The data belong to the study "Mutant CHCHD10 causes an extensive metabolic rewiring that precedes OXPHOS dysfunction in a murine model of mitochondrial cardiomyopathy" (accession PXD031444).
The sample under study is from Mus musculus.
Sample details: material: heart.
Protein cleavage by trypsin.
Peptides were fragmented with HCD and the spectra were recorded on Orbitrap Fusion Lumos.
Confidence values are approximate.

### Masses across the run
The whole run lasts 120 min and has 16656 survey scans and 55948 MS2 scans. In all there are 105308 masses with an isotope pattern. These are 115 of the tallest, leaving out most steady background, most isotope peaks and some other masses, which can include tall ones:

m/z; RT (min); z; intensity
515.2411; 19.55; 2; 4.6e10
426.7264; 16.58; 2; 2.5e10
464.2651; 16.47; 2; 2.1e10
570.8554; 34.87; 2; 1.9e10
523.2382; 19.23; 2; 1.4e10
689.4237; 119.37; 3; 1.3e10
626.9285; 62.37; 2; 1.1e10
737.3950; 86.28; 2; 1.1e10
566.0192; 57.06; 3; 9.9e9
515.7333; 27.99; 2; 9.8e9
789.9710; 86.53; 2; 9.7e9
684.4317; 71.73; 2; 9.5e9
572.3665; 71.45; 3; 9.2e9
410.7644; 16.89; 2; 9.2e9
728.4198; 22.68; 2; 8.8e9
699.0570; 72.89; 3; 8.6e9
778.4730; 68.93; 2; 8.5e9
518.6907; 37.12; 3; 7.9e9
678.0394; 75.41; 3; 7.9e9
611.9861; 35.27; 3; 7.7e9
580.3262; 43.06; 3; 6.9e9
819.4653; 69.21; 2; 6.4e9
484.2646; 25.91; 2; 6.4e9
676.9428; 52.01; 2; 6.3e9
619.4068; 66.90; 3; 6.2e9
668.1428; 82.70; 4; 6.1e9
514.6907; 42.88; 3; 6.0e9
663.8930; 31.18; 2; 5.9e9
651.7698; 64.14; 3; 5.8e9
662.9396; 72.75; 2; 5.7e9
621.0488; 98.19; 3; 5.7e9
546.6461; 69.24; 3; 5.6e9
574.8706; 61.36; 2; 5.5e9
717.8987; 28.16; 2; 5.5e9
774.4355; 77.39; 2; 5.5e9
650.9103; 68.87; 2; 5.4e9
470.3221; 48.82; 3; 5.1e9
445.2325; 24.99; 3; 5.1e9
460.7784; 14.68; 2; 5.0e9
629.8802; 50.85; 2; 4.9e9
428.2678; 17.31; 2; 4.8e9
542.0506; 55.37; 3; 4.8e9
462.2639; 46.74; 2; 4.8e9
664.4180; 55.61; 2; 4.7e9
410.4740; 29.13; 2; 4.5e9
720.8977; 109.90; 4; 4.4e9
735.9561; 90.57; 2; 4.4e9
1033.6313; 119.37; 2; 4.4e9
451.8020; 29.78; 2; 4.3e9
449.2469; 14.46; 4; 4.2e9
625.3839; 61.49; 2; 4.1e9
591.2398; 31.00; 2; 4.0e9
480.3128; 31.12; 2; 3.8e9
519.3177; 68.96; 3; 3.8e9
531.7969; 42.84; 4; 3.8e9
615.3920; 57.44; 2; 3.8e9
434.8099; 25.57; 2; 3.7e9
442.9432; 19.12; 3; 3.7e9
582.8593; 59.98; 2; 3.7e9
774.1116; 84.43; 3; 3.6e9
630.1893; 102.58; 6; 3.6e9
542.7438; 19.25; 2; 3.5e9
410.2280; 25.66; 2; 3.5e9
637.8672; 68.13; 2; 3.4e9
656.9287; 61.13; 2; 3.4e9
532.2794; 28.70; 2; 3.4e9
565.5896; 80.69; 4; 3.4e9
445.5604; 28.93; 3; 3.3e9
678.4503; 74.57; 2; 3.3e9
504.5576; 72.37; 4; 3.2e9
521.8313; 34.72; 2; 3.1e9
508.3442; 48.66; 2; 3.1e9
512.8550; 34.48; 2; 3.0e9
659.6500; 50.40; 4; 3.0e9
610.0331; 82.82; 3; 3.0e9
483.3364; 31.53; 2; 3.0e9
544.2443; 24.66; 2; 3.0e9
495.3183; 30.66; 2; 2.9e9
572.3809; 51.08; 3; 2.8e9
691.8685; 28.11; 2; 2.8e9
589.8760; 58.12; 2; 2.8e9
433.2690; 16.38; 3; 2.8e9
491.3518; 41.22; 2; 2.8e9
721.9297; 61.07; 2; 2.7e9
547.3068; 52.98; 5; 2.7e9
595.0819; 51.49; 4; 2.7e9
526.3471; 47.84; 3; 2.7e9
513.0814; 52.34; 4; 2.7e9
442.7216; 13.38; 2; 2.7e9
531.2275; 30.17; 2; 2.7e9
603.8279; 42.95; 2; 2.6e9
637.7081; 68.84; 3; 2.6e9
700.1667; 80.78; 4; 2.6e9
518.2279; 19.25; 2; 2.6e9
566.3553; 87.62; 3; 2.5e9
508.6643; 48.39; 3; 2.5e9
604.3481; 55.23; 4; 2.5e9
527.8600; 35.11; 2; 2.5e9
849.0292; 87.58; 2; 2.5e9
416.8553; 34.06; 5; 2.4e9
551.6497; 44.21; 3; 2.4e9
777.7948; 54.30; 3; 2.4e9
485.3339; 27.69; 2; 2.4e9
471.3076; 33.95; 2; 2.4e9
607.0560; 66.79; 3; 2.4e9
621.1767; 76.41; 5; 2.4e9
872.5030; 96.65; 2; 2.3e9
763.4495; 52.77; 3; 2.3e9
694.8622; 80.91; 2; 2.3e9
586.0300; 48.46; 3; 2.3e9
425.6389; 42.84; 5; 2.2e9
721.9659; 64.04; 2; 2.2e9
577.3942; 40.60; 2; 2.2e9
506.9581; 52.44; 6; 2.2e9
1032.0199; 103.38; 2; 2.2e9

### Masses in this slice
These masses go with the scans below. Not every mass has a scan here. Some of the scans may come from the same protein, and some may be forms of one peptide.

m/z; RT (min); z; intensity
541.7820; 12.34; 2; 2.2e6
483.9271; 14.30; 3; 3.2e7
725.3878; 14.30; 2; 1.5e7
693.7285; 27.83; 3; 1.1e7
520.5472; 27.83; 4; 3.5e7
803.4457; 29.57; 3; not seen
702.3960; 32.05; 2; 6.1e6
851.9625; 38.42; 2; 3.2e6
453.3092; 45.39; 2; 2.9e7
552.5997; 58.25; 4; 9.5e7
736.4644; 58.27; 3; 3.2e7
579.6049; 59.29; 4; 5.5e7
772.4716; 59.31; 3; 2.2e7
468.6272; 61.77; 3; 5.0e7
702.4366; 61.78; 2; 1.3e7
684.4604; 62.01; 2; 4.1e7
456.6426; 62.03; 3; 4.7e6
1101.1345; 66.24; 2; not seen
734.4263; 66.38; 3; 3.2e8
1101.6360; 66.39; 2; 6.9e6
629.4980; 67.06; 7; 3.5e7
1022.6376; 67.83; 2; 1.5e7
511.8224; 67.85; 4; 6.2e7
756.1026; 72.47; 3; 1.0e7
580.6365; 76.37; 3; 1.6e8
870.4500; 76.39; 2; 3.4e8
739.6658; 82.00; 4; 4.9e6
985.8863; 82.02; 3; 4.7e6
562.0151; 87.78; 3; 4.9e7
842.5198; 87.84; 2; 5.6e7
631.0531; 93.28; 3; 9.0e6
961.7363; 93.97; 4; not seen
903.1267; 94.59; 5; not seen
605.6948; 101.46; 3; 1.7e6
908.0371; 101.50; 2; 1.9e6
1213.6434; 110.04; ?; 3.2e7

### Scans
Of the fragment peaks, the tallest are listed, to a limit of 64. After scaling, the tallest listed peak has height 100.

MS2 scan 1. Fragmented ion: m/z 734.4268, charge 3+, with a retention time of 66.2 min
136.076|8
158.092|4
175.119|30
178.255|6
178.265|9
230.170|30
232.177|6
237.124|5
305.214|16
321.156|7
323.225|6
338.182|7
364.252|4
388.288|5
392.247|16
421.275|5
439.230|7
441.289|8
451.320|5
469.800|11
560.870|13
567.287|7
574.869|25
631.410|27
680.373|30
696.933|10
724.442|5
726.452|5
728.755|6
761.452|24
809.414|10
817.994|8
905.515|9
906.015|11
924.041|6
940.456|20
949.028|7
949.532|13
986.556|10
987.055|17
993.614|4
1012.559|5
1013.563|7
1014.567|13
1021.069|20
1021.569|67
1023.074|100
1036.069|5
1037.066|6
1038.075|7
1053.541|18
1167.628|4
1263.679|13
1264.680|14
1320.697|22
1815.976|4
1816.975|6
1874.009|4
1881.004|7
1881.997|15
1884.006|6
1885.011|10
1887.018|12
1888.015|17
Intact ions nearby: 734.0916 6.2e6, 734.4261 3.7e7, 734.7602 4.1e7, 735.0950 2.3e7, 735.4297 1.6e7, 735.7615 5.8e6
Fragment annotation: 136.076 -> immonium Y | 158.092 -> y1-NH3 | 175.119 -> y1 | 305.214 -> tag ion | 321.156 -> y2-NH3 | 338.182 -> y2 | 364.252 -> a1 | 392.247 -> b1 | 421.275 -> a2 | 439.230 -> y3 | 441.289 -> b3(2+) | 469.800 -> b4(2+) | 567.287 -> y4 | 574.869 -> b6(2+) | 631.410 -> b7(2+) | 680.373 -> y5 | 696.933 -> b8(2+) | 728.755 -> precursor-NH3(3+) | 761.452 -> b9(2+) | 809.414 -> y6 | 817.994 -> b10(2+) | 905.515 -> y13(2+) | 906.015 -> y13(2+) 13C | 924.041 -> b12-NH3(2+) | 940.456 -> y7 | 1053.541 -> y8 | 1263.679 -> y10 | 1264.680 -> y10 13C | 1320.697 -> y11
Peptide: [+304.2071]-SGK[+304.2071]GPILMELQTYR (99%)

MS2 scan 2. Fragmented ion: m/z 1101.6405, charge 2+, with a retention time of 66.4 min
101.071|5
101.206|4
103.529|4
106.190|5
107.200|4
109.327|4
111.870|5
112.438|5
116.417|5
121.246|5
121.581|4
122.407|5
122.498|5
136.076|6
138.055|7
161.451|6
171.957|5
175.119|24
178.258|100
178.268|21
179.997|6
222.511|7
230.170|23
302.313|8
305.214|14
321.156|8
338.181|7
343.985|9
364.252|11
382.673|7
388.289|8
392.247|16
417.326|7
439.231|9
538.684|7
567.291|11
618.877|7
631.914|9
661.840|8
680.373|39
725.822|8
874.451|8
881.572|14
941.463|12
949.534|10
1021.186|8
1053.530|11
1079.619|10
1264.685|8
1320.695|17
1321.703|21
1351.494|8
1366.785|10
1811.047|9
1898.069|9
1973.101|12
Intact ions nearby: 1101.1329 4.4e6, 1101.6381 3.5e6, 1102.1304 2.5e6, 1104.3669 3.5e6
Fragment annotation: 101.071 -> immonium Q | 136.076 -> immonium Y | 175.119 -> y1 | 305.214 -> tag ion | 321.156 -> y2-NH3 | 338.181 -> y2 | 364.252 -> a1 | 392.247 -> b1 | 439.231 -> y3 | 567.291 -> y4 | 680.373 -> y5 | 881.572 -> b3 | 1053.530 -> y8 | 1320.695 -> y11 | 1321.703 -> y11 13C
Peptide: [+304.2071]-SGK[+304.2071]GPILMELQTYR at M+1 (99%)

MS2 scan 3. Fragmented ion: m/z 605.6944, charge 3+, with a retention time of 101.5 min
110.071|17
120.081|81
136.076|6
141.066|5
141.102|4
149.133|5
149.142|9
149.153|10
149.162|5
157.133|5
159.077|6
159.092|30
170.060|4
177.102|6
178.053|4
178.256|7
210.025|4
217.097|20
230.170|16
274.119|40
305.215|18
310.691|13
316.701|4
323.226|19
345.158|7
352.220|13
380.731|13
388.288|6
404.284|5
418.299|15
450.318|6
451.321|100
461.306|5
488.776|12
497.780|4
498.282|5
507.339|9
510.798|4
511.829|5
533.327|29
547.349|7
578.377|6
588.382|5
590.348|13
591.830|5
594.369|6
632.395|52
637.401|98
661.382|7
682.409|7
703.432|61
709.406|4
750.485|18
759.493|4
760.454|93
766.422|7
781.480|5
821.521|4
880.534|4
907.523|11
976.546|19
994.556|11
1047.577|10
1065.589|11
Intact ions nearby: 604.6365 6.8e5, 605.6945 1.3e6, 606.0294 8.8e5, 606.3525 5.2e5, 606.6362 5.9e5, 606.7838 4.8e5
Fragment annotation: 120.081 -> immonium F | 141.066 -> internal-SA-H2O | 159.077 -> internal-SA | 159.092 -> immonium W | 305.215 -> tag ion | 310.691 -> y2-NH3(2+) | 418.299 -> b1 | 451.321 -> y1 | 533.327 -> b2 | 632.395 -> b3 | 637.401 -> y2 | 703.432 -> b4 | 750.485 -> y3 | 760.454 -> b5 | 821.521 -> y4 | 907.523 -> b6 | 976.546 -> b7-H2O | 994.556 -> b7 | 1047.577 -> b8-H2O | 1065.589 -> b8
Peptide: [+304.2071]-IDVAGFSALWK[+304.2071] (99%)

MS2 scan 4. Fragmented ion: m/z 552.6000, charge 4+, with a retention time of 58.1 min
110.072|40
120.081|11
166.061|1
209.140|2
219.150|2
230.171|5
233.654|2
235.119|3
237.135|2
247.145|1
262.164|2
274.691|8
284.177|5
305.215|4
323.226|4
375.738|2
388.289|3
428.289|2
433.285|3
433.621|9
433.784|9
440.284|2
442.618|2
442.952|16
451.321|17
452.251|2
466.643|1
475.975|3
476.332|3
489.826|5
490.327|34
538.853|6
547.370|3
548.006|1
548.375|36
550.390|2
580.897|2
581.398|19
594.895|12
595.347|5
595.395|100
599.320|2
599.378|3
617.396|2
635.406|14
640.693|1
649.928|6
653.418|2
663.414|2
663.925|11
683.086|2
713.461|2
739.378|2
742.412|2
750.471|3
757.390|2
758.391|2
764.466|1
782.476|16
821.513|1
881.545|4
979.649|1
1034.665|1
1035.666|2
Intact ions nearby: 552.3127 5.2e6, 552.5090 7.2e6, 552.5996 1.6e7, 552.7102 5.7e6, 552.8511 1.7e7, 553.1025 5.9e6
Fragment annotation: 110.072 -> immonium H | 120.081 -> immonium F | 209.140 -> internal-HV-CO | 219.150 -> internal-VF-CO | 237.135 -> internal-HV | 247.145 -> internal-VF | 274.691 -> y2(2+) | 305.215 -> tag ion | 433.784 -> b2(2+) | 442.952 -> b6(3+) | 451.321 -> y1 | 475.975 -> b7(3+) | 490.327 -> b3(2+) | 538.853 -> b4(2+) | 548.375 -> y2 | 595.395 -> b5(2+) | 617.396 -> y3-H2O | 635.406 -> y3 | 663.925 -> b6(2+) | 713.461 -> b7(2+) | 764.466 -> y4-H2O | 782.476 -> y4 | 821.513 -> b9-H2O(2+) | 881.545 -> y5 | 979.649 -> b3
Peptide: [+304.2071]-EK[+304.2071]IPLHVFSPK[+304.2071] (99%)

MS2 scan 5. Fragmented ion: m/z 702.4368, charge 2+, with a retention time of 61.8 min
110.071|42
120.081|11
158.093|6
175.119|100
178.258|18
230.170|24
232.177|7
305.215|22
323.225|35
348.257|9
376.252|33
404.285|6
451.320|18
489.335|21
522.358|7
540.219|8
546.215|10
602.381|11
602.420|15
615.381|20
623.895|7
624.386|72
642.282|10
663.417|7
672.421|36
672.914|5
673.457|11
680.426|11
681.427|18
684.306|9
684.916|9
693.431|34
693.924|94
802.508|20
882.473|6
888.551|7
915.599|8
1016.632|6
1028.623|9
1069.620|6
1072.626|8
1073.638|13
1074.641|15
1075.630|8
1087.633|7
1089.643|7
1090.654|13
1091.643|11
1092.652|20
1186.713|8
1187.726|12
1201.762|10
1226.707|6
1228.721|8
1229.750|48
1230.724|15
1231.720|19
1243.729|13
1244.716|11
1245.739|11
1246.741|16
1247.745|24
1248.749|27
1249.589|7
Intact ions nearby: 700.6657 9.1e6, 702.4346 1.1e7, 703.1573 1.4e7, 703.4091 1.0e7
Fragment annotation: 158.093 -> y1-NH3 | 175.119 -> y1 | 305.215 -> tag ion | 348.257 -> a1 | 376.252 -> b1 | 489.335 -> b2 | 602.420 -> b3 | 615.381 -> b9(2+) | 673.457 -> b4 | 693.431 -> precursor-H2O(2+) | 693.924 -> precursor-NH3(2+) | 1016.632 -> b7 | 1028.623 -> y9 | 1201.762 -> a9 | 1229.750 -> b9
Peptide: [+304.2071]-AILAELTGRR (99%)

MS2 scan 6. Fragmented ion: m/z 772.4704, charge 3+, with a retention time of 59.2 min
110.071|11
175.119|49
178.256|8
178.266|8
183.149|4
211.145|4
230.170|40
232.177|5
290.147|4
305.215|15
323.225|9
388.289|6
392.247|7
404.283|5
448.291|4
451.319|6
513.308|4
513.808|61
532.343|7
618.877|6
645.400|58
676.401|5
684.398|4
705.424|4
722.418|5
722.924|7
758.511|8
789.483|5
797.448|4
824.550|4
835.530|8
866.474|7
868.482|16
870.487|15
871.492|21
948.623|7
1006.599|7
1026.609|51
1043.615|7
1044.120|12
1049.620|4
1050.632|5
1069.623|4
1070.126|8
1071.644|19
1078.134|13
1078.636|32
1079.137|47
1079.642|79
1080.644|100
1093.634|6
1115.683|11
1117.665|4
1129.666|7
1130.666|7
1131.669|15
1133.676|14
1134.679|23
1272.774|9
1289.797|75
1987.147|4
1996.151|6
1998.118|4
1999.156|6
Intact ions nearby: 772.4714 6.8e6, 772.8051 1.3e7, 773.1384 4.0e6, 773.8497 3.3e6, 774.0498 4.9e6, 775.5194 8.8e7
Fragment annotation: 175.119 -> y1 | 183.149 -> internal-PI-CO | 211.145 -> internal-PI | 290.147 -> y2 | 305.215 -> tag ion | 392.247 -> b1 | 513.808 -> b4(2+) | 618.877 -> b6(2+) | 645.400 -> y8(2+) | 684.398 -> b7(2+) | 705.424 -> y3-NH3 | 824.550 -> b2 | 835.530 -> y4 | 948.623 -> y5 | 1026.609 -> b4 | 1272.774 -> y8-NH3 | 1289.797 -> y8
Peptide: [+304.2071]-SK[+304.2071]SDPIMLLK[+304.2071]DR (99%)

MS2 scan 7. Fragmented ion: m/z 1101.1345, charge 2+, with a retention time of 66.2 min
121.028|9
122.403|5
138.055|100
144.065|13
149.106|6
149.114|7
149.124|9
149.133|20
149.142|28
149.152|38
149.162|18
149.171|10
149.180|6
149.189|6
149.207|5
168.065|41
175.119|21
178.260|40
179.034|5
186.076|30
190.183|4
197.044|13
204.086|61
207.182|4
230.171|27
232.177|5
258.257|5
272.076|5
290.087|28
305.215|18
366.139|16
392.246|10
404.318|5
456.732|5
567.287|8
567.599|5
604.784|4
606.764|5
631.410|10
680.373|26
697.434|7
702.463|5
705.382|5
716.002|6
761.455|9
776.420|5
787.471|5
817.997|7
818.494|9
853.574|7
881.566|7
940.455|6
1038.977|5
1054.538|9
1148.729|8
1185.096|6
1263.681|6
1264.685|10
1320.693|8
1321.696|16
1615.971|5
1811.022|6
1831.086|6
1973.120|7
The same neutral mass as scan 1, in a different charge state and at about the same time. Recurring here: scan 1's b9(2+), b10(2+), y1, y4, y5, y7, y10 and y11.
Fragment annotation: 175.119 -> y1 | 305.215 -> tag ion | 392.246 -> b1 | 567.287 -> y4 | 631.410 -> b7(2+) | 680.373 -> y5 | 761.455 -> b9(2+) | 817.997 -> b10(2+) | 818.494 -> b10(2+) 13C | 853.574 -> a3 | 881.566 -> b3 | 940.455 -> y7 | 1148.729 -> b6 | 1263.681 -> y10 | 1320.693 -> y11
Peptide: [+304.2071]-SGK[+304.2071]GPILMELQTYR (99%)

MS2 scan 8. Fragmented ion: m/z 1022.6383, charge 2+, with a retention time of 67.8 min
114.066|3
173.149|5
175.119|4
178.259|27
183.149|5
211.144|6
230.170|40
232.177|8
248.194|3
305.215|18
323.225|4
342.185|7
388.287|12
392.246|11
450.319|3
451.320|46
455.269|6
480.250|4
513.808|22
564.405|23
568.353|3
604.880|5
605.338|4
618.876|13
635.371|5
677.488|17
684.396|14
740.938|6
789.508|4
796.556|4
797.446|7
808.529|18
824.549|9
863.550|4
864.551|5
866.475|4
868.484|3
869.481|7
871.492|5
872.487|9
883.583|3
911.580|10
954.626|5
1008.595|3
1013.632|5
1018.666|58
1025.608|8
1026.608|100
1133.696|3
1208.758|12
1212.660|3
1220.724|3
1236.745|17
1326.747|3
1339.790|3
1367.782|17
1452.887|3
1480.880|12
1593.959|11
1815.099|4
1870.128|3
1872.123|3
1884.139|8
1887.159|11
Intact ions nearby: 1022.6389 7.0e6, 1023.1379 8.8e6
Compared with scan 6, this peptide measures about 271.13 Da lighter. Recurring here: scan 6's b1, b2, b4, b6(2+) and b7(2+). Moved by the same mass: that scan's y4 to 564.405 (y2 here), y5 to 677.488 (y3 here), y8 to 1018.666 (y6 here).
Fragment annotation: 183.149 -> internal-PI-CO | 211.144 -> internal-PI | 305.215 -> tag ion | 342.185 -> internal-PIM | 392.246 -> b1 | 451.320 -> y1 | 455.269 -> internal-PIML | 564.405 -> y2 | 568.353 -> internal-PIMLL | 618.876 -> b6(2+) | 635.371 -> internal-K[+304.2071]SD | 677.488 -> y3 | 684.396 -> b7(2+) | 740.938 -> b8(2+) | 796.556 -> a2 | 808.529 -> y4 | 824.549 -> b2 | 883.583 -> a3 | 911.580 -> b3 | 1008.595 -> b4-H2O | 1013.632 -> precursor-H2O(2+) | 1018.666 -> y6 | 1026.608 -> b4 | 1133.696 -> y7 | 1208.758 -> a6 | 1220.724 -> y8 | 1236.745 -> b6 | 1339.790 -> a7 | 1367.782 -> b7 | 1480.880 -> b8 | 1593.959 -> b9
Peptide: [+304.2071]-SK[+304.2071]SDPIMLLK[+304.2071] (99%)

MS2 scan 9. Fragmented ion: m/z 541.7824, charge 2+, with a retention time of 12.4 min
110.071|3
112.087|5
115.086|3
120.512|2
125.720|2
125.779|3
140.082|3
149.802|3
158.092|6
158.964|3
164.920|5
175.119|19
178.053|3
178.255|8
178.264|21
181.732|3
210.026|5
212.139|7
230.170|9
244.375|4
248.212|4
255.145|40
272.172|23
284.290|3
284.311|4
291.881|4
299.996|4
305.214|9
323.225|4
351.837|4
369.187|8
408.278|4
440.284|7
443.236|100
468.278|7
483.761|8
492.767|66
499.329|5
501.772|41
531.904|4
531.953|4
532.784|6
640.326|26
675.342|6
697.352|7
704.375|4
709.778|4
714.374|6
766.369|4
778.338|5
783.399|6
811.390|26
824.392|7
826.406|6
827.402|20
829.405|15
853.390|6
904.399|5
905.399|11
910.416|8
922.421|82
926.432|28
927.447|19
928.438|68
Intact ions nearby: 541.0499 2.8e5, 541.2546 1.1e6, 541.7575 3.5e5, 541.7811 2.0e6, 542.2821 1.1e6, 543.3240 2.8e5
Fragment annotation: 112.087 -> immonium R-NH3 | 158.092 -> y1-NH3 | 175.119 -> y1 | 255.145 -> y2-NH3 | 272.172 -> y2 | 305.214 -> tag ion | 369.187 -> y3-NH3 | 440.284 -> a1 | 443.236 -> y4 | 468.278 -> b1 | 640.326 -> b3 | 697.352 -> b4 | 783.399 -> a5 | 811.390 -> b5
Peptide: [+304.2071]-YGDGNPR (95%)

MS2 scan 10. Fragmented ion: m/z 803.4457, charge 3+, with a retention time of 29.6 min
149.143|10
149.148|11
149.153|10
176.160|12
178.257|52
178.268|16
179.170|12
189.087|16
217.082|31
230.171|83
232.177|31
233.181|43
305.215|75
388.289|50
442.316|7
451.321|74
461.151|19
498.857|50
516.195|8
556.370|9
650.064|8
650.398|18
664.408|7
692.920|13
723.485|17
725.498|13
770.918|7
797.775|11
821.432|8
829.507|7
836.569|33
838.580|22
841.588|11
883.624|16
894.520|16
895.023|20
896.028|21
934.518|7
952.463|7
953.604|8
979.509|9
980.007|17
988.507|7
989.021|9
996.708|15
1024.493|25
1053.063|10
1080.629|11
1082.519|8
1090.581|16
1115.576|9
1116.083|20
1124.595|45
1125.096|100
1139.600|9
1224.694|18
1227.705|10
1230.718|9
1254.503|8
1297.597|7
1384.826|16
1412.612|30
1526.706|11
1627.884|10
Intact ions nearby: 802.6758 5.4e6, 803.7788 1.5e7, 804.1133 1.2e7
Fragment annotation: 305.215 -> tag ion | 442.316 -> y2(2+) | 451.321 -> y1 | 498.857 -> y3(2+) | 556.370 -> y4(2+) | 797.775 -> precursor-NH3(3+) | 883.624 -> y2 | 979.509 -> b12(2+) | 980.007 -> b12(2+) 13C | 996.708 -> y3 | 1297.597 -> b9
Peptide: [+304.2071]-ANMLSEAM[+15.9949]EDLK[+304.2071]K[+304.2071] (50%) / [+304.2071]-ANM[+15.9949]LSEAMEDLK[+304.2071]K[+304.2071] (35%)

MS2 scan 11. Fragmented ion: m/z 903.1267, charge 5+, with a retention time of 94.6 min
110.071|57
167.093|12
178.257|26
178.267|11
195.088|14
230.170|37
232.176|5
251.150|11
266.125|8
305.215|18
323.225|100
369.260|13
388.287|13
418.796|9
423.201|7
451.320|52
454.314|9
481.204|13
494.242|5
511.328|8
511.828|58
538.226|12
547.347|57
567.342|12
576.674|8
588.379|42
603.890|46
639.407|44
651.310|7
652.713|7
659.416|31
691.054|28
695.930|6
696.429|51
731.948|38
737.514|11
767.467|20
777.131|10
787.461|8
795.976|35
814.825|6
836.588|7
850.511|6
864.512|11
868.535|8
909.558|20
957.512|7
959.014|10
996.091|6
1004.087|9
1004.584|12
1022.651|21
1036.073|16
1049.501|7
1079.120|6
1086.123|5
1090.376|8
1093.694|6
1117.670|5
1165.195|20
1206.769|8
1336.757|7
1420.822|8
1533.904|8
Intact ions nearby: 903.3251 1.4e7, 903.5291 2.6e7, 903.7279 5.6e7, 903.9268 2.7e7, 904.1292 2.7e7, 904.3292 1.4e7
Fragment annotation: -
Peptide: none found

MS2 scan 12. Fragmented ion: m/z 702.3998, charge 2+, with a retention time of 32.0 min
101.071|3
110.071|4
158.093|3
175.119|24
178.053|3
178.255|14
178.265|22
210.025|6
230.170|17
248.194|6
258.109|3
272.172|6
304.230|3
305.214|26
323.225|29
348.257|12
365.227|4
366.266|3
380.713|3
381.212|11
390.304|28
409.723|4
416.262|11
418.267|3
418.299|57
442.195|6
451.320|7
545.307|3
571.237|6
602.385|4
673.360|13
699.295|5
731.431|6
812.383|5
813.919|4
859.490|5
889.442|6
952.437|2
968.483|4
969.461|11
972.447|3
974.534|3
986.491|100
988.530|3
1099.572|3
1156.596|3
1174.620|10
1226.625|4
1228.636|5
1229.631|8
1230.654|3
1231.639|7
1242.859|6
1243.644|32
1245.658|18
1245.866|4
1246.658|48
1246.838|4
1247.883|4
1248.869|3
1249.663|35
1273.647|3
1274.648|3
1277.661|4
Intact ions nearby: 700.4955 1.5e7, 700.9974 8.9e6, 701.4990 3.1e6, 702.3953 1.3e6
Fragment annotation: 101.071 -> immonium Q | 158.093 -> y1-NH3 | 175.119 -> y1 | 305.214 -> tag ion | 390.304 -> a1 | 416.262 -> y3 | 418.299 -> b1 | 442.195 -> internal-PSEQ | 545.307 -> y4 | 571.237 -> internal-PSEQE | 602.385 -> b3 | 673.360 -> y5 | 699.295 -> internal-PSEQEQ | 731.431 -> b4 | 859.490 -> b5 | 889.442 -> y7 | 968.483 -> y8-H2O | 969.461 -> y8-NH3 | 986.491 -> y8 | 988.530 -> b6 | 1099.572 -> b7-NH3
Peptide: [+304.2071]-IPSEQEQLR (90%)

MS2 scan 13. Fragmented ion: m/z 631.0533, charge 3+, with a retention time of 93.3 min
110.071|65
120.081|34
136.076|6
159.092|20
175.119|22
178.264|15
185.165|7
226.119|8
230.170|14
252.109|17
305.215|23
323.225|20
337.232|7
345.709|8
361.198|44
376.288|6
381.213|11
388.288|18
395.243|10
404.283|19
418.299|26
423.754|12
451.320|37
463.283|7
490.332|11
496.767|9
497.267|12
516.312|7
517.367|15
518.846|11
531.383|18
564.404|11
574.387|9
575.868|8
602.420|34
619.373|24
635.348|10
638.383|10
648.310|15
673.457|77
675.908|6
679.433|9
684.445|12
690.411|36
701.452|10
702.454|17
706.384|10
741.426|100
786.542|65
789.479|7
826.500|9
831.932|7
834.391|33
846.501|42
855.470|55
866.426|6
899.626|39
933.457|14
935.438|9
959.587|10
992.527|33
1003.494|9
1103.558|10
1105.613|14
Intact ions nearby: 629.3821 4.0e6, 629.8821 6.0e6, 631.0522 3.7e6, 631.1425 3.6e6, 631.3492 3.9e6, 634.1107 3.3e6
Fragment annotation: 110.071 -> immonium H | 175.119 -> y1 | 226.119 -> internal-PQ | 252.109 -> internal-HN | 305.215 -> tag ion | 418.299 -> b1 | 496.767 -> y8(2+) | 516.312 -> y4 | 518.846 -> b7(2+) | 531.383 -> b2 | 575.868 -> b8(2+) | 602.420 -> b3 | 673.457 -> b4 | 741.426 -> y6 | 786.542 -> b5 | 855.470 -> y7 | 899.626 -> b6 | 992.527 -> y8 | 1105.613 -> y9
Peptide: [+304.2071]-LLAALLHNPQLVER (99%)

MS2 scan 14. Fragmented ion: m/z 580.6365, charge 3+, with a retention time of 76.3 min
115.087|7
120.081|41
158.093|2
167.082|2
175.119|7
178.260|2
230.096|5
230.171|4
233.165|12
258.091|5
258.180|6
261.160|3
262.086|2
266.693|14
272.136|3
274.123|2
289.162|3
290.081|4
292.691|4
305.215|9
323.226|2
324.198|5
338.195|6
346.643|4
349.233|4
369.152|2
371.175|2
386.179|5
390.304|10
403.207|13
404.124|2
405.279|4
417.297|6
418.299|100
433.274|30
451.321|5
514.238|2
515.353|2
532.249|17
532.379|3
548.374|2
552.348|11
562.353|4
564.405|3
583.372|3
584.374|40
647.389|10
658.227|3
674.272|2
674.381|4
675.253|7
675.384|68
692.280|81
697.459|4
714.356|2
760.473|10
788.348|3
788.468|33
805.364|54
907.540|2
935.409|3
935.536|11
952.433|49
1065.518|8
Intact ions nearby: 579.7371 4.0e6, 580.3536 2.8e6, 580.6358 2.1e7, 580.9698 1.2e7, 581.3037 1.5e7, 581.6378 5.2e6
Fragment annotation: 120.081 -> immonium F | 158.093 -> y1-NH3 | 175.119 -> y1 | 230.096 -> internal-PC[+57.0215]-CO | 233.165 -> internal-IF-CO | 258.091 -> internal-PC[+57.0215] | 261.160 -> internal-IF | 262.086 -> internal-C[+57.0215]E-CO | 272.136 -> y2-NH3 | 274.123 -> internal-C[+57.0215]I | 289.162 -> y2 | 290.081 -> internal-C[+57.0215]E | 305.215 -> tag ion | 346.643 -> y5(2+) | 371.175 -> internal-PC[+57.0215]I | 386.179 -> y3-NH3 | 390.304 -> a1 | 403.207 -> y3 | 404.124 -> internal-C[+57.0215]EN | 418.299 -> b1 | 514.238 -> y4-H2O | 515.353 -> b2 | 532.249 -> y4 | 647.389 -> a3 | 674.272 -> y5-H2O | 675.253 -> y5-NH3 | 675.384 -> b3 | 692.280 -> y5 | 760.473 -> a4 | 788.468 -> b4 | 805.364 -> y6 | 907.540 -> a5 | 935.409 -> y7-NH3 | 935.536 -> b5 | 952.433 -> y7 | 1065.518 -> y8
Peptide: [+304.2071]-LPC[+57.0215]IFIC[+57.0215]ENNR (99%)

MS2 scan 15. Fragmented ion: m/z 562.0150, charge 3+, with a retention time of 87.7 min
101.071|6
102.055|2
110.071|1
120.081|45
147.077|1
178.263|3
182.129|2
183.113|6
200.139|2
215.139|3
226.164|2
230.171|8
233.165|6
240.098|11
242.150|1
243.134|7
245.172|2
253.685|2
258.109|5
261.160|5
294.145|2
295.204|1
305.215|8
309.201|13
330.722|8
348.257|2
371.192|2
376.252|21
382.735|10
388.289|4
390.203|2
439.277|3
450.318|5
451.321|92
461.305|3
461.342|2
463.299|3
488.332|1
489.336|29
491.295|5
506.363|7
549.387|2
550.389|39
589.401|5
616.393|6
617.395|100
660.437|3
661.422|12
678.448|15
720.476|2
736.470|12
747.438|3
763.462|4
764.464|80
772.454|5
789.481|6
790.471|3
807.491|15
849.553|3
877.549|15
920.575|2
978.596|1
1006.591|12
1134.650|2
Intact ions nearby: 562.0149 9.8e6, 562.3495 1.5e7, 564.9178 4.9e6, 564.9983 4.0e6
Fragment annotation: 101.071 -> immonium Q | 102.055 -> immonium E | 120.081 -> immonium F | 215.139 -> internal-LE-CO | 226.164 -> y1(2+) | 233.165 -> internal-FL-CO | 240.098 -> internal-EQ-H2O | 242.150 -> internal-LQ | 243.134 -> internal-LE | 258.109 -> internal-EQ | 261.160 -> internal-FL | 305.215 -> tag ion | 348.257 -> a1 | 371.192 -> internal-LEQ | 376.252 -> b1 | 390.203 -> internal-FLE | 451.321 -> y1 | 461.342 -> a2 | 489.336 -> b2 | 550.389 -> y2 | 589.401 -> a3 | 617.395 -> b3 | 660.437 -> y3-H2O | 661.422 -> y3-NH3 | 678.448 -> y3 | 736.470 -> a4 | 747.438 -> b4-NH3 | 764.464 -> b4 | 789.481 -> y4-H2O | 790.471 -> y4-NH3 | 807.491 -> y4 | 849.553 -> a5 | 877.549 -> b5 | 920.575 -> y5 | 978.596 -> a6 | 1006.591 -> b6 | 1134.650 -> b7
Peptide: [+304.2071]-ALQFLEQVK[+304.2071] (99%)

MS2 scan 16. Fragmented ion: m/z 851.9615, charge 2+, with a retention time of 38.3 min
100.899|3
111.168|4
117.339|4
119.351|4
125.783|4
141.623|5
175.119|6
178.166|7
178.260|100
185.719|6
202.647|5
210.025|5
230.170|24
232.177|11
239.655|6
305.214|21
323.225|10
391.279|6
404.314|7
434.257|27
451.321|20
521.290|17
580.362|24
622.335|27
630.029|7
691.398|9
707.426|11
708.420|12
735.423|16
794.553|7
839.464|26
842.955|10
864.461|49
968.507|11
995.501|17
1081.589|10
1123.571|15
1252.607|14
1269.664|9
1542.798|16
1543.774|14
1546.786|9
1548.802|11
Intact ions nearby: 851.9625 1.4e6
Fragment annotation: 305.214 -> tag ion | 434.257 -> b1 | 451.321 -> y1 | 521.290 -> b2 | 580.362 -> y2 | 622.335 -> b3 | 691.398 -> y3-NH3 | 707.426 -> a4 | 708.420 -> y3 | 735.423 -> b4 | 839.464 -> y4 | 842.955 -> precursor-H2O(2+) | 864.461 -> b5 | 968.507 -> y5 | 995.501 -> b6 | 1081.589 -> y6 | 1123.571 -> b7 | 1252.607 -> b8 | 1269.664 -> y8
Peptide: [+304.2071]-ESTLEMQEK[+304.2071] (99%)

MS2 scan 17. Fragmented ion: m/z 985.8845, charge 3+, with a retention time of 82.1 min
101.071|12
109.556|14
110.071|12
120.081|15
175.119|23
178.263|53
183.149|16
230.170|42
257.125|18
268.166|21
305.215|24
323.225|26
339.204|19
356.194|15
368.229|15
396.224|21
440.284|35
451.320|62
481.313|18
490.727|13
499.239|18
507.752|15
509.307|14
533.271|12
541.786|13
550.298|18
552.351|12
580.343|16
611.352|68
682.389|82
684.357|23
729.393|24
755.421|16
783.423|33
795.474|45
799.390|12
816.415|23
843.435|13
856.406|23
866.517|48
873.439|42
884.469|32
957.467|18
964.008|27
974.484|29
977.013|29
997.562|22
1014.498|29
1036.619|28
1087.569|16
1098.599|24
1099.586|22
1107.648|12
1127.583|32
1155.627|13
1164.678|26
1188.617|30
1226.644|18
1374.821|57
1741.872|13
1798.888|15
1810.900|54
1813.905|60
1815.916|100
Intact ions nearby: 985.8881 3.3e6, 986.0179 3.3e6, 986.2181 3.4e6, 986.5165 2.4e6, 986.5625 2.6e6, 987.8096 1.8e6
Fragment annotation: 101.071 -> immonium Q | 120.081 -> immonium F | 257.125 -> internal-GAQ | 268.166 -> internal-PLG | 305.215 -> tag ion | 339.204 -> internal-PLGA | 356.194 -> internal-VGAQ | 396.224 -> internal-AQVP | 451.320 -> y1 | 509.307 -> internal-PLGAGI | 611.352 -> y2 | 682.389 -> y3 | 729.393 -> b3 | 795.474 -> y4 | 843.435 -> b5 | 866.517 -> y5 | 957.467 -> b6 | 1014.498 -> b7 | 1036.619 -> y7 | 1099.586 -> a8 | 1107.648 -> y8 | 1127.583 -> b8 | 1164.678 -> y9 | 1226.644 -> b9 | 1374.821 -> y11
Peptide: [+304.2071]-NFYGGNGIVGAQVPLGAGIALAC[+57.0215]K[+304.2071] (99%)

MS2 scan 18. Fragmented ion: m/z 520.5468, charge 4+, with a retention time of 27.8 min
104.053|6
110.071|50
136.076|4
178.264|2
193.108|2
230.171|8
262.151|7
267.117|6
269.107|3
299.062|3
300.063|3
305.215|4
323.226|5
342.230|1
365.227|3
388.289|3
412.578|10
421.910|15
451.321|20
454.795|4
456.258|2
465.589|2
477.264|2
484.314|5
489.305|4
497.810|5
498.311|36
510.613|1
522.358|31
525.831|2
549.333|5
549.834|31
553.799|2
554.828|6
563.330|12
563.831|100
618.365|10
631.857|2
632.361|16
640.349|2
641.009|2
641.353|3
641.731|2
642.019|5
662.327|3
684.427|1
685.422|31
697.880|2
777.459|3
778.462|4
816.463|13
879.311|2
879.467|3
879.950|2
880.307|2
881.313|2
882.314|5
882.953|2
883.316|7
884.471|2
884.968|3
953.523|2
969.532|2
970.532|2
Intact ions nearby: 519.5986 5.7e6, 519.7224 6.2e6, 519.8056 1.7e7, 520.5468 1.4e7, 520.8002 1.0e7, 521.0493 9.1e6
Fragment annotation: 104.053 -> immonium M | 110.071 -> immonium H | 136.076 -> immonium Y | 269.107 -> internal-MH | 305.215 -> tag ion | 421.910 -> b7(3+) | 451.321 -> y1 | 454.795 -> b4(2+) | 465.589 -> b8(3+) | 477.264 -> y5(2+) | 489.305 -> b5-H2O(2+) | 498.311 -> b5(2+) | 522.358 -> y2 | 554.828 -> b6-H2O(2+) | 563.831 -> b6(2+) | 632.361 -> b7(2+) | 685.422 -> y3 | 697.880 -> b8(2+) | 816.463 -> y4 | 953.523 -> y5
Peptide: [+304.2071]-GK[+304.2071]GGSMHMYAK[+304.2071] (99%)

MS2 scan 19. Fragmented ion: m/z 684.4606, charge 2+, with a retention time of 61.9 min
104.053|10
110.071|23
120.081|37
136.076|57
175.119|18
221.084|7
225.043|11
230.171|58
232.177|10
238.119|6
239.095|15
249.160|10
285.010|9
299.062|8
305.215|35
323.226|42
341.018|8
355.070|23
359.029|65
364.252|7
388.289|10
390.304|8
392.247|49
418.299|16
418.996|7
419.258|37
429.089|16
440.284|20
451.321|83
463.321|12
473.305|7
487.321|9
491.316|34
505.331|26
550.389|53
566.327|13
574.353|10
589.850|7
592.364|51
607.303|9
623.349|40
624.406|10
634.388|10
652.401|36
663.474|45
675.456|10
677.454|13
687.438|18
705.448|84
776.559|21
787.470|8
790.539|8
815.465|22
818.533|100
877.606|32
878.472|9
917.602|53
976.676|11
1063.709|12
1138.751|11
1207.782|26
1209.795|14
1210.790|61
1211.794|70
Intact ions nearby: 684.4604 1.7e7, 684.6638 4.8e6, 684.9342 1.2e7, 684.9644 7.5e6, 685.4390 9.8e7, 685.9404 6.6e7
Fragment annotation: 305.215 -> tag ion | 364.252 -> a1 | 392.247 -> b1 | 451.321 -> y1 | 463.321 -> a2 | 473.305 -> b2-H2O | 491.316 -> b2 | 550.389 -> y2 | 574.353 -> b3-H2O | 592.364 -> b3 | 663.474 -> y3 | 675.456 -> precursor-H2O(2+) | 677.454 -> a4 | 687.438 -> b4-H2O | 705.448 -> b4 | 776.559 -> y4 | 790.539 -> a5 | 818.533 -> b5 | 877.606 -> y5 | 917.602 -> b6 | 976.676 -> y6
Peptide: [+304.2071]-SVTLLVK[+304.2071] (99%)

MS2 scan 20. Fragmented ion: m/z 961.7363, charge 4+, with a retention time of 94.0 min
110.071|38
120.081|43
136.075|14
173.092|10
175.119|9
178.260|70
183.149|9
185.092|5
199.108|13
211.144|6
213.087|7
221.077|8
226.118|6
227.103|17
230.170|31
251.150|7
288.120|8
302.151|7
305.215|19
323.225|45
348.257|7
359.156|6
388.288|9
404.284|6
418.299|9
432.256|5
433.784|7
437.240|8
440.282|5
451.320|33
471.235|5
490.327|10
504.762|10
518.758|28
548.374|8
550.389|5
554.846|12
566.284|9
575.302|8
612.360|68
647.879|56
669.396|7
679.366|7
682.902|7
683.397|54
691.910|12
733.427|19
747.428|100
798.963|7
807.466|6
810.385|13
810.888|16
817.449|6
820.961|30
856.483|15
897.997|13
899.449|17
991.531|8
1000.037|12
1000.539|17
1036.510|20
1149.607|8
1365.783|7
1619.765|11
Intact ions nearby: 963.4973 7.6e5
Fragment annotation: 110.071 -> immonium H | 120.081 -> immonium F | 136.075 -> immonium Y | 173.092 -> internal-AT | 183.149 -> internal-PL-CO | 185.092 -> internal-DP-CO | 199.108 -> internal-PE-CO | 211.144 -> internal-PL | 213.087 -> internal-DP | 221.077 -> y2 | 227.103 -> internal-PE | 251.150 -> internal-HI | 288.120 -> internal-TAD | 305.215 -> tag ion | 359.156 -> internal-ATAD | 433.784 -> b2(2+) | 437.240 -> internal-EPPL | 471.235 -> internal-LGYH | 490.327 -> b3(2+) | 554.846 -> b4(2+) | 566.284 -> internal-PPLEE | 612.360 -> b5(2+) | 647.879 -> b6(2+) | 679.366 -> internal-PPLEEL | 683.397 -> b7(2+) | 747.428 -> b8(2+) | 810.385 -> y14(2+) | 810.888 -> y14(2+) 13C | 820.961 -> b9(2+) | 856.483 -> b10(2+) | 897.997 -> b11-H2O(2+) | 991.531 -> b13-NH3(2+) | 1000.037 -> b13(2+) | 1000.539 -> b13(2+) 13C | 1365.783 -> b7 | 1619.765 -> y14
Peptide: [+304.2071]-K[+304.2071]EIEDAAQFATADPEPPLEELGYHIYSSD (90%)

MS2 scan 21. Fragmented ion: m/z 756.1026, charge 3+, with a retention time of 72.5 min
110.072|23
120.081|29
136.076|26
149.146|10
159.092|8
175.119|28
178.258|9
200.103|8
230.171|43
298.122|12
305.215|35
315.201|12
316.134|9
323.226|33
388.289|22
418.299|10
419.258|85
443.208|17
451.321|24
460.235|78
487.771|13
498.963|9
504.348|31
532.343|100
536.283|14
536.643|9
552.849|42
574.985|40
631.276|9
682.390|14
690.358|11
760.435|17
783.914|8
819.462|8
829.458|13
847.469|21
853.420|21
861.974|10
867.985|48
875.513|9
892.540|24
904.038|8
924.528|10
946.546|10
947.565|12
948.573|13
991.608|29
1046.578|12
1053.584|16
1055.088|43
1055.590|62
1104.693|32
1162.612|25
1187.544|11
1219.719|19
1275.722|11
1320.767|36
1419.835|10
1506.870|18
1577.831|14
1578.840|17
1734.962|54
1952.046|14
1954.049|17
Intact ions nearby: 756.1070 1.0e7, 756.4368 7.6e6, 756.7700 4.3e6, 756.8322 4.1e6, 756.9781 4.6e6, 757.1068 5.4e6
Fragment annotation: 175.119 -> y1 | 298.122 -> internal-PMS-H2O | 305.215 -> tag ion | 316.134 -> internal-PMS | 419.258 -> b1 | 443.208 -> y4-NH3 | 460.235 -> y4 | 504.348 -> a2 | 532.343 -> b2 | 552.849 -> y7(2+) | 631.276 -> internal-PMSVTD | 760.435 -> b4 | 819.462 -> y12(2+) | 829.458 -> b5-H2O | 847.469 -> b5 | 867.985 -> y13(2+) | 875.513 -> y5-NH3 | 892.540 -> y5 | 904.038 -> b11(2+) | 924.528 -> y14(2+) | 946.546 -> b6 | 991.608 -> y6 | 1104.693 -> y7 | 1162.612 -> b8 | 1219.719 -> y8 | 1320.767 -> y9 | 1419.835 -> y10 | 1506.870 -> y11 | 1734.962 -> y13
Peptide: [+304.2071]-NLPMSVTDIVK[+304.2071]PGMR (99%)

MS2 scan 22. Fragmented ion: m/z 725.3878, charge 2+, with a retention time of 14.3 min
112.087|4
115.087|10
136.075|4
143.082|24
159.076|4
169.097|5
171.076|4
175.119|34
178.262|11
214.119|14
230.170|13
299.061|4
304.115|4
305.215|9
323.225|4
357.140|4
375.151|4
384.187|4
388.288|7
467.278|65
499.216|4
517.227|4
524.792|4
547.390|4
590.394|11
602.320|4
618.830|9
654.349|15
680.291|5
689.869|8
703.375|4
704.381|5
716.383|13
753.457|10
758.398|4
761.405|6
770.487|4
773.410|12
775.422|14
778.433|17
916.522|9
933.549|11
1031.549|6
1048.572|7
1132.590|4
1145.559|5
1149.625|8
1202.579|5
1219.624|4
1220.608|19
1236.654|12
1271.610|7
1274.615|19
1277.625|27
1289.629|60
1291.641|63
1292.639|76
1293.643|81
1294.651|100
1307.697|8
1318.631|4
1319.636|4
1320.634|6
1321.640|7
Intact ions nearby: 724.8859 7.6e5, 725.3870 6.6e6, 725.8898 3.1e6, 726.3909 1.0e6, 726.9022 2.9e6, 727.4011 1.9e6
Fragment annotation: 112.087 -> immonium R-NH3 | 115.087 -> a2 | 136.075 -> immonium Y | 143.082 -> b2 | 175.119 -> y1 | 214.119 -> b3 | 304.115 -> internal-STD | 305.215 -> tag ion | 375.151 -> internal-ASTD | 384.187 -> b5-H2O | 499.216 -> b6-H2O | 517.227 -> b6 | 524.792 -> y5(2+) | 590.394 -> y2-NH3 | 618.830 -> y7(2+) | 654.349 -> y8(2+) | 680.291 -> b7 | 689.869 -> y9(2+) | 716.383 -> precursor-H2O(2+) | 753.457 -> y3-NH3 | 770.487 -> y3 | 916.522 -> y4-NH3 | 933.549 -> y4 | 1031.549 -> y5-NH3 | 1048.572 -> y5 | 1132.590 -> y6-NH3 | 1149.625 -> y6 | 1219.624 -> y7-NH3 | 1236.654 -> y7 | 1307.697 -> y8
Peptide: AAASTDYYK[+304.2071]R (99%)

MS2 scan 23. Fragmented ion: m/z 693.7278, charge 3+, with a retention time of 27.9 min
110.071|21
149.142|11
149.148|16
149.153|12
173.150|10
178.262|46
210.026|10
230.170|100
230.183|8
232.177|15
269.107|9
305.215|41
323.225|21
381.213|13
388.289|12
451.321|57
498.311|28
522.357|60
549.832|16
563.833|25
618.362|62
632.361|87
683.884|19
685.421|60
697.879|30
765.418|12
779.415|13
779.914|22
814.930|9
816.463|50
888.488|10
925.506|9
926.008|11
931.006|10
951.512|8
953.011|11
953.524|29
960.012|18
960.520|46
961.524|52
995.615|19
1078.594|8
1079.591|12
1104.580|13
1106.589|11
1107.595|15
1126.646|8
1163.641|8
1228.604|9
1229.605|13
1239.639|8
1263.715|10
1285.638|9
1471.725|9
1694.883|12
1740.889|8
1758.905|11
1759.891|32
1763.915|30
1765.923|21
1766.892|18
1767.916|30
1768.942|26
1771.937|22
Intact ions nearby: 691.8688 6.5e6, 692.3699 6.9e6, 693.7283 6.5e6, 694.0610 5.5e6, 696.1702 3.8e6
Same neutral mass as scan 18, in a different charge state and at about the same time. The peaks in common include that scan's b6(2+), b7(2+), b8(2+), y1, y2, y3, y4 and y5.
Fragment annotation: 110.071 -> immonium H | 305.215 -> tag ion | 451.321 -> y1 | 498.311 -> b5(2+) | 522.357 -> y2 | 563.833 -> b6(2+) | 632.361 -> b7(2+) | 685.421 -> y3 | 697.879 -> b8(2+) | 779.415 -> b9(2+) | 779.914 -> b9(2+) 13C | 814.930 -> b10(2+) | 816.463 -> y4 | 953.524 -> y5 | 995.615 -> b5 | 1126.646 -> b6 | 1263.715 -> b7 | 1285.638 -> y9
Peptide: [+304.2071]-GK[+304.2071]GGSMHMYAK[+304.2071] (99%)

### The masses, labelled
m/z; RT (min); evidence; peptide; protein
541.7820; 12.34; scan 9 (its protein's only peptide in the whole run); [+304.2071]-YGDGNPR; Amino acid permease/ SLC12A domain-containing protein (Q8C6Y2) (rests on one peptide)
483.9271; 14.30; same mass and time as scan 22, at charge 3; AAASTDYYK[+304.2071]R; Pdha1
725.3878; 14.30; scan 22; AAASTDYYK[+304.2071]R; Pdha1
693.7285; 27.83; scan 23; [+304.2071]-GK[+304.2071]GGSMHMYAK[+304.2071]; Pdha1
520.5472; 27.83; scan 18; [+304.2071]-GK[+304.2071]GGSMHMYAK[+304.2071]; Pdha1
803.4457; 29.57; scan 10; [+304.2071]-ANMLSEAM[+15.9949]EDLK[+304.2071]K[+304.2071] (site uncertain); Ccdc141
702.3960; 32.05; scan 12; [+304.2071]-IPSEQEQLR; Upf1
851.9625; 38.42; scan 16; [+304.2071]-ESTLEMQEK[+304.2071]; Ccdc141
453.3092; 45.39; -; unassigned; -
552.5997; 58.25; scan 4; [+304.2071]-EK[+304.2071]IPLHVFSPK[+304.2071]; Pdlim5 (or a close relative)
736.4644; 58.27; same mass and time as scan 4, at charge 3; [+304.2071]-EK[+304.2071]IPLHVFSPK[+304.2071]; Pdlim5 (or a close relative)
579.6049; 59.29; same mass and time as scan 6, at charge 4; [+304.2071]-SK[+304.2071]SDPIMLLK[+304.2071]DR; Pdha1
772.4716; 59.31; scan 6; [+304.2071]-SK[+304.2071]SDPIMLLK[+304.2071]DR; Pdha1
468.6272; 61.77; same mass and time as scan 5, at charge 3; [+304.2071]-AILAELTGRR; Pdha1
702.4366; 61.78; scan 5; [+304.2071]-AILAELTGRR; Pdha1
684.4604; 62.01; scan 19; [+304.2071]-SVTLLVK[+304.2071]; Cct6a (or a close relative)
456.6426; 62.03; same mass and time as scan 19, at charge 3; [+304.2071]-SVTLLVK[+304.2071]; Cct6a (or a close relative)
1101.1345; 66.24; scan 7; [+304.2071]-SGK[+304.2071]GPILMELQTYR; Pdha1
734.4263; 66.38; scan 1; [+304.2071]-SGK[+304.2071]GPILMELQTYR; Pdha1
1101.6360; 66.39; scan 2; [+304.2071]-SGK[+304.2071]GPILMELQTYR at M+1; Pdha1
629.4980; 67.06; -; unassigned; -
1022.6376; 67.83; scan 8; [+304.2071]-SK[+304.2071]SDPIMLLK[+304.2071]; Pdha1
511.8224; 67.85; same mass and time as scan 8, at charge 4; [+304.2071]-SK[+304.2071]SDPIMLLK[+304.2071]; Pdha1
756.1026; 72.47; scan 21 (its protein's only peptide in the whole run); [+304.2071]-NLPMSVTDIVK[+304.2071]PGMR; Dnajb4 (rests on one peptide)
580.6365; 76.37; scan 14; [+304.2071]-LPC[+57.0215]IFIC[+57.0215]ENNR; Pdha1
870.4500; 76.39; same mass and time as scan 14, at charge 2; [+304.2071]-LPC[+57.0215]IFIC[+57.0215]ENNR; Pdha1
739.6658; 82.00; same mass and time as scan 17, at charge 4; [+304.2071]-NFYGGNGIVGAQVPLGAGIALAC[+57.0215]K[+304.2071]; Pdha1
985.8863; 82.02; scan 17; [+304.2071]-NFYGGNGIVGAQVPLGAGIALAC[+57.0215]K[+304.2071]; Pdha1
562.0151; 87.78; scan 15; [+304.2071]-ALQFLEQVK[+304.2071]; Cct6a
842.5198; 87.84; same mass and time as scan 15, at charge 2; [+304.2071]-ALQFLEQVK[+304.2071]; Cct6a
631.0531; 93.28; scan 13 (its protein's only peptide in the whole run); [+304.2071]-LLAALLHNPQLVER; Ncbp2as2 (rests on one peptide)
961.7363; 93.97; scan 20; [+304.2071]-K[+304.2071]EIEDAAQFATADPEPPLEELGYHIYSSD; Pdha1
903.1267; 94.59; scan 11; unassigned; -
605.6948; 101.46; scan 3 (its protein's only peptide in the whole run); [+304.2071]-IDVAGFSALWK[+304.2071]; Pef1 (rests on one peptide)
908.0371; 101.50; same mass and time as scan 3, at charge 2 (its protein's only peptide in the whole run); [+304.2071]-IDVAGFSALWK[+304.2071]; Pef1 (rests on one peptide)
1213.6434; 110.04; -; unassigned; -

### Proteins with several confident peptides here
- Scans 1, 2, 5, 6, 7, 8, 14, 17, 18, 20, 22 and 23: 9 peptides of Pyruvate dehydrogenase E1 component subunit alpha, somatic form, mitochondrial (Pdha1, P35486). These scans cover residues 133-142, 148-182, 216-226, 236-245, 275-288, 312-323 and 344-372 of its 390 residues.
- Scans 10 and 16: 2 peptides of Coiled-coil domain-containing protein 141 (Ccdc141, E9Q8Q6). These scans cover residues 980-992 and 1341-1349 of its 1531 residues.
- Scans 15 and 19: 2 peptides of T-complex protein 1 subunit zeta (Cct6a, P80317). These scans cover residues 130-138 and 371-377 of its 531 residues. 1 of the peptides could also come from a close relative.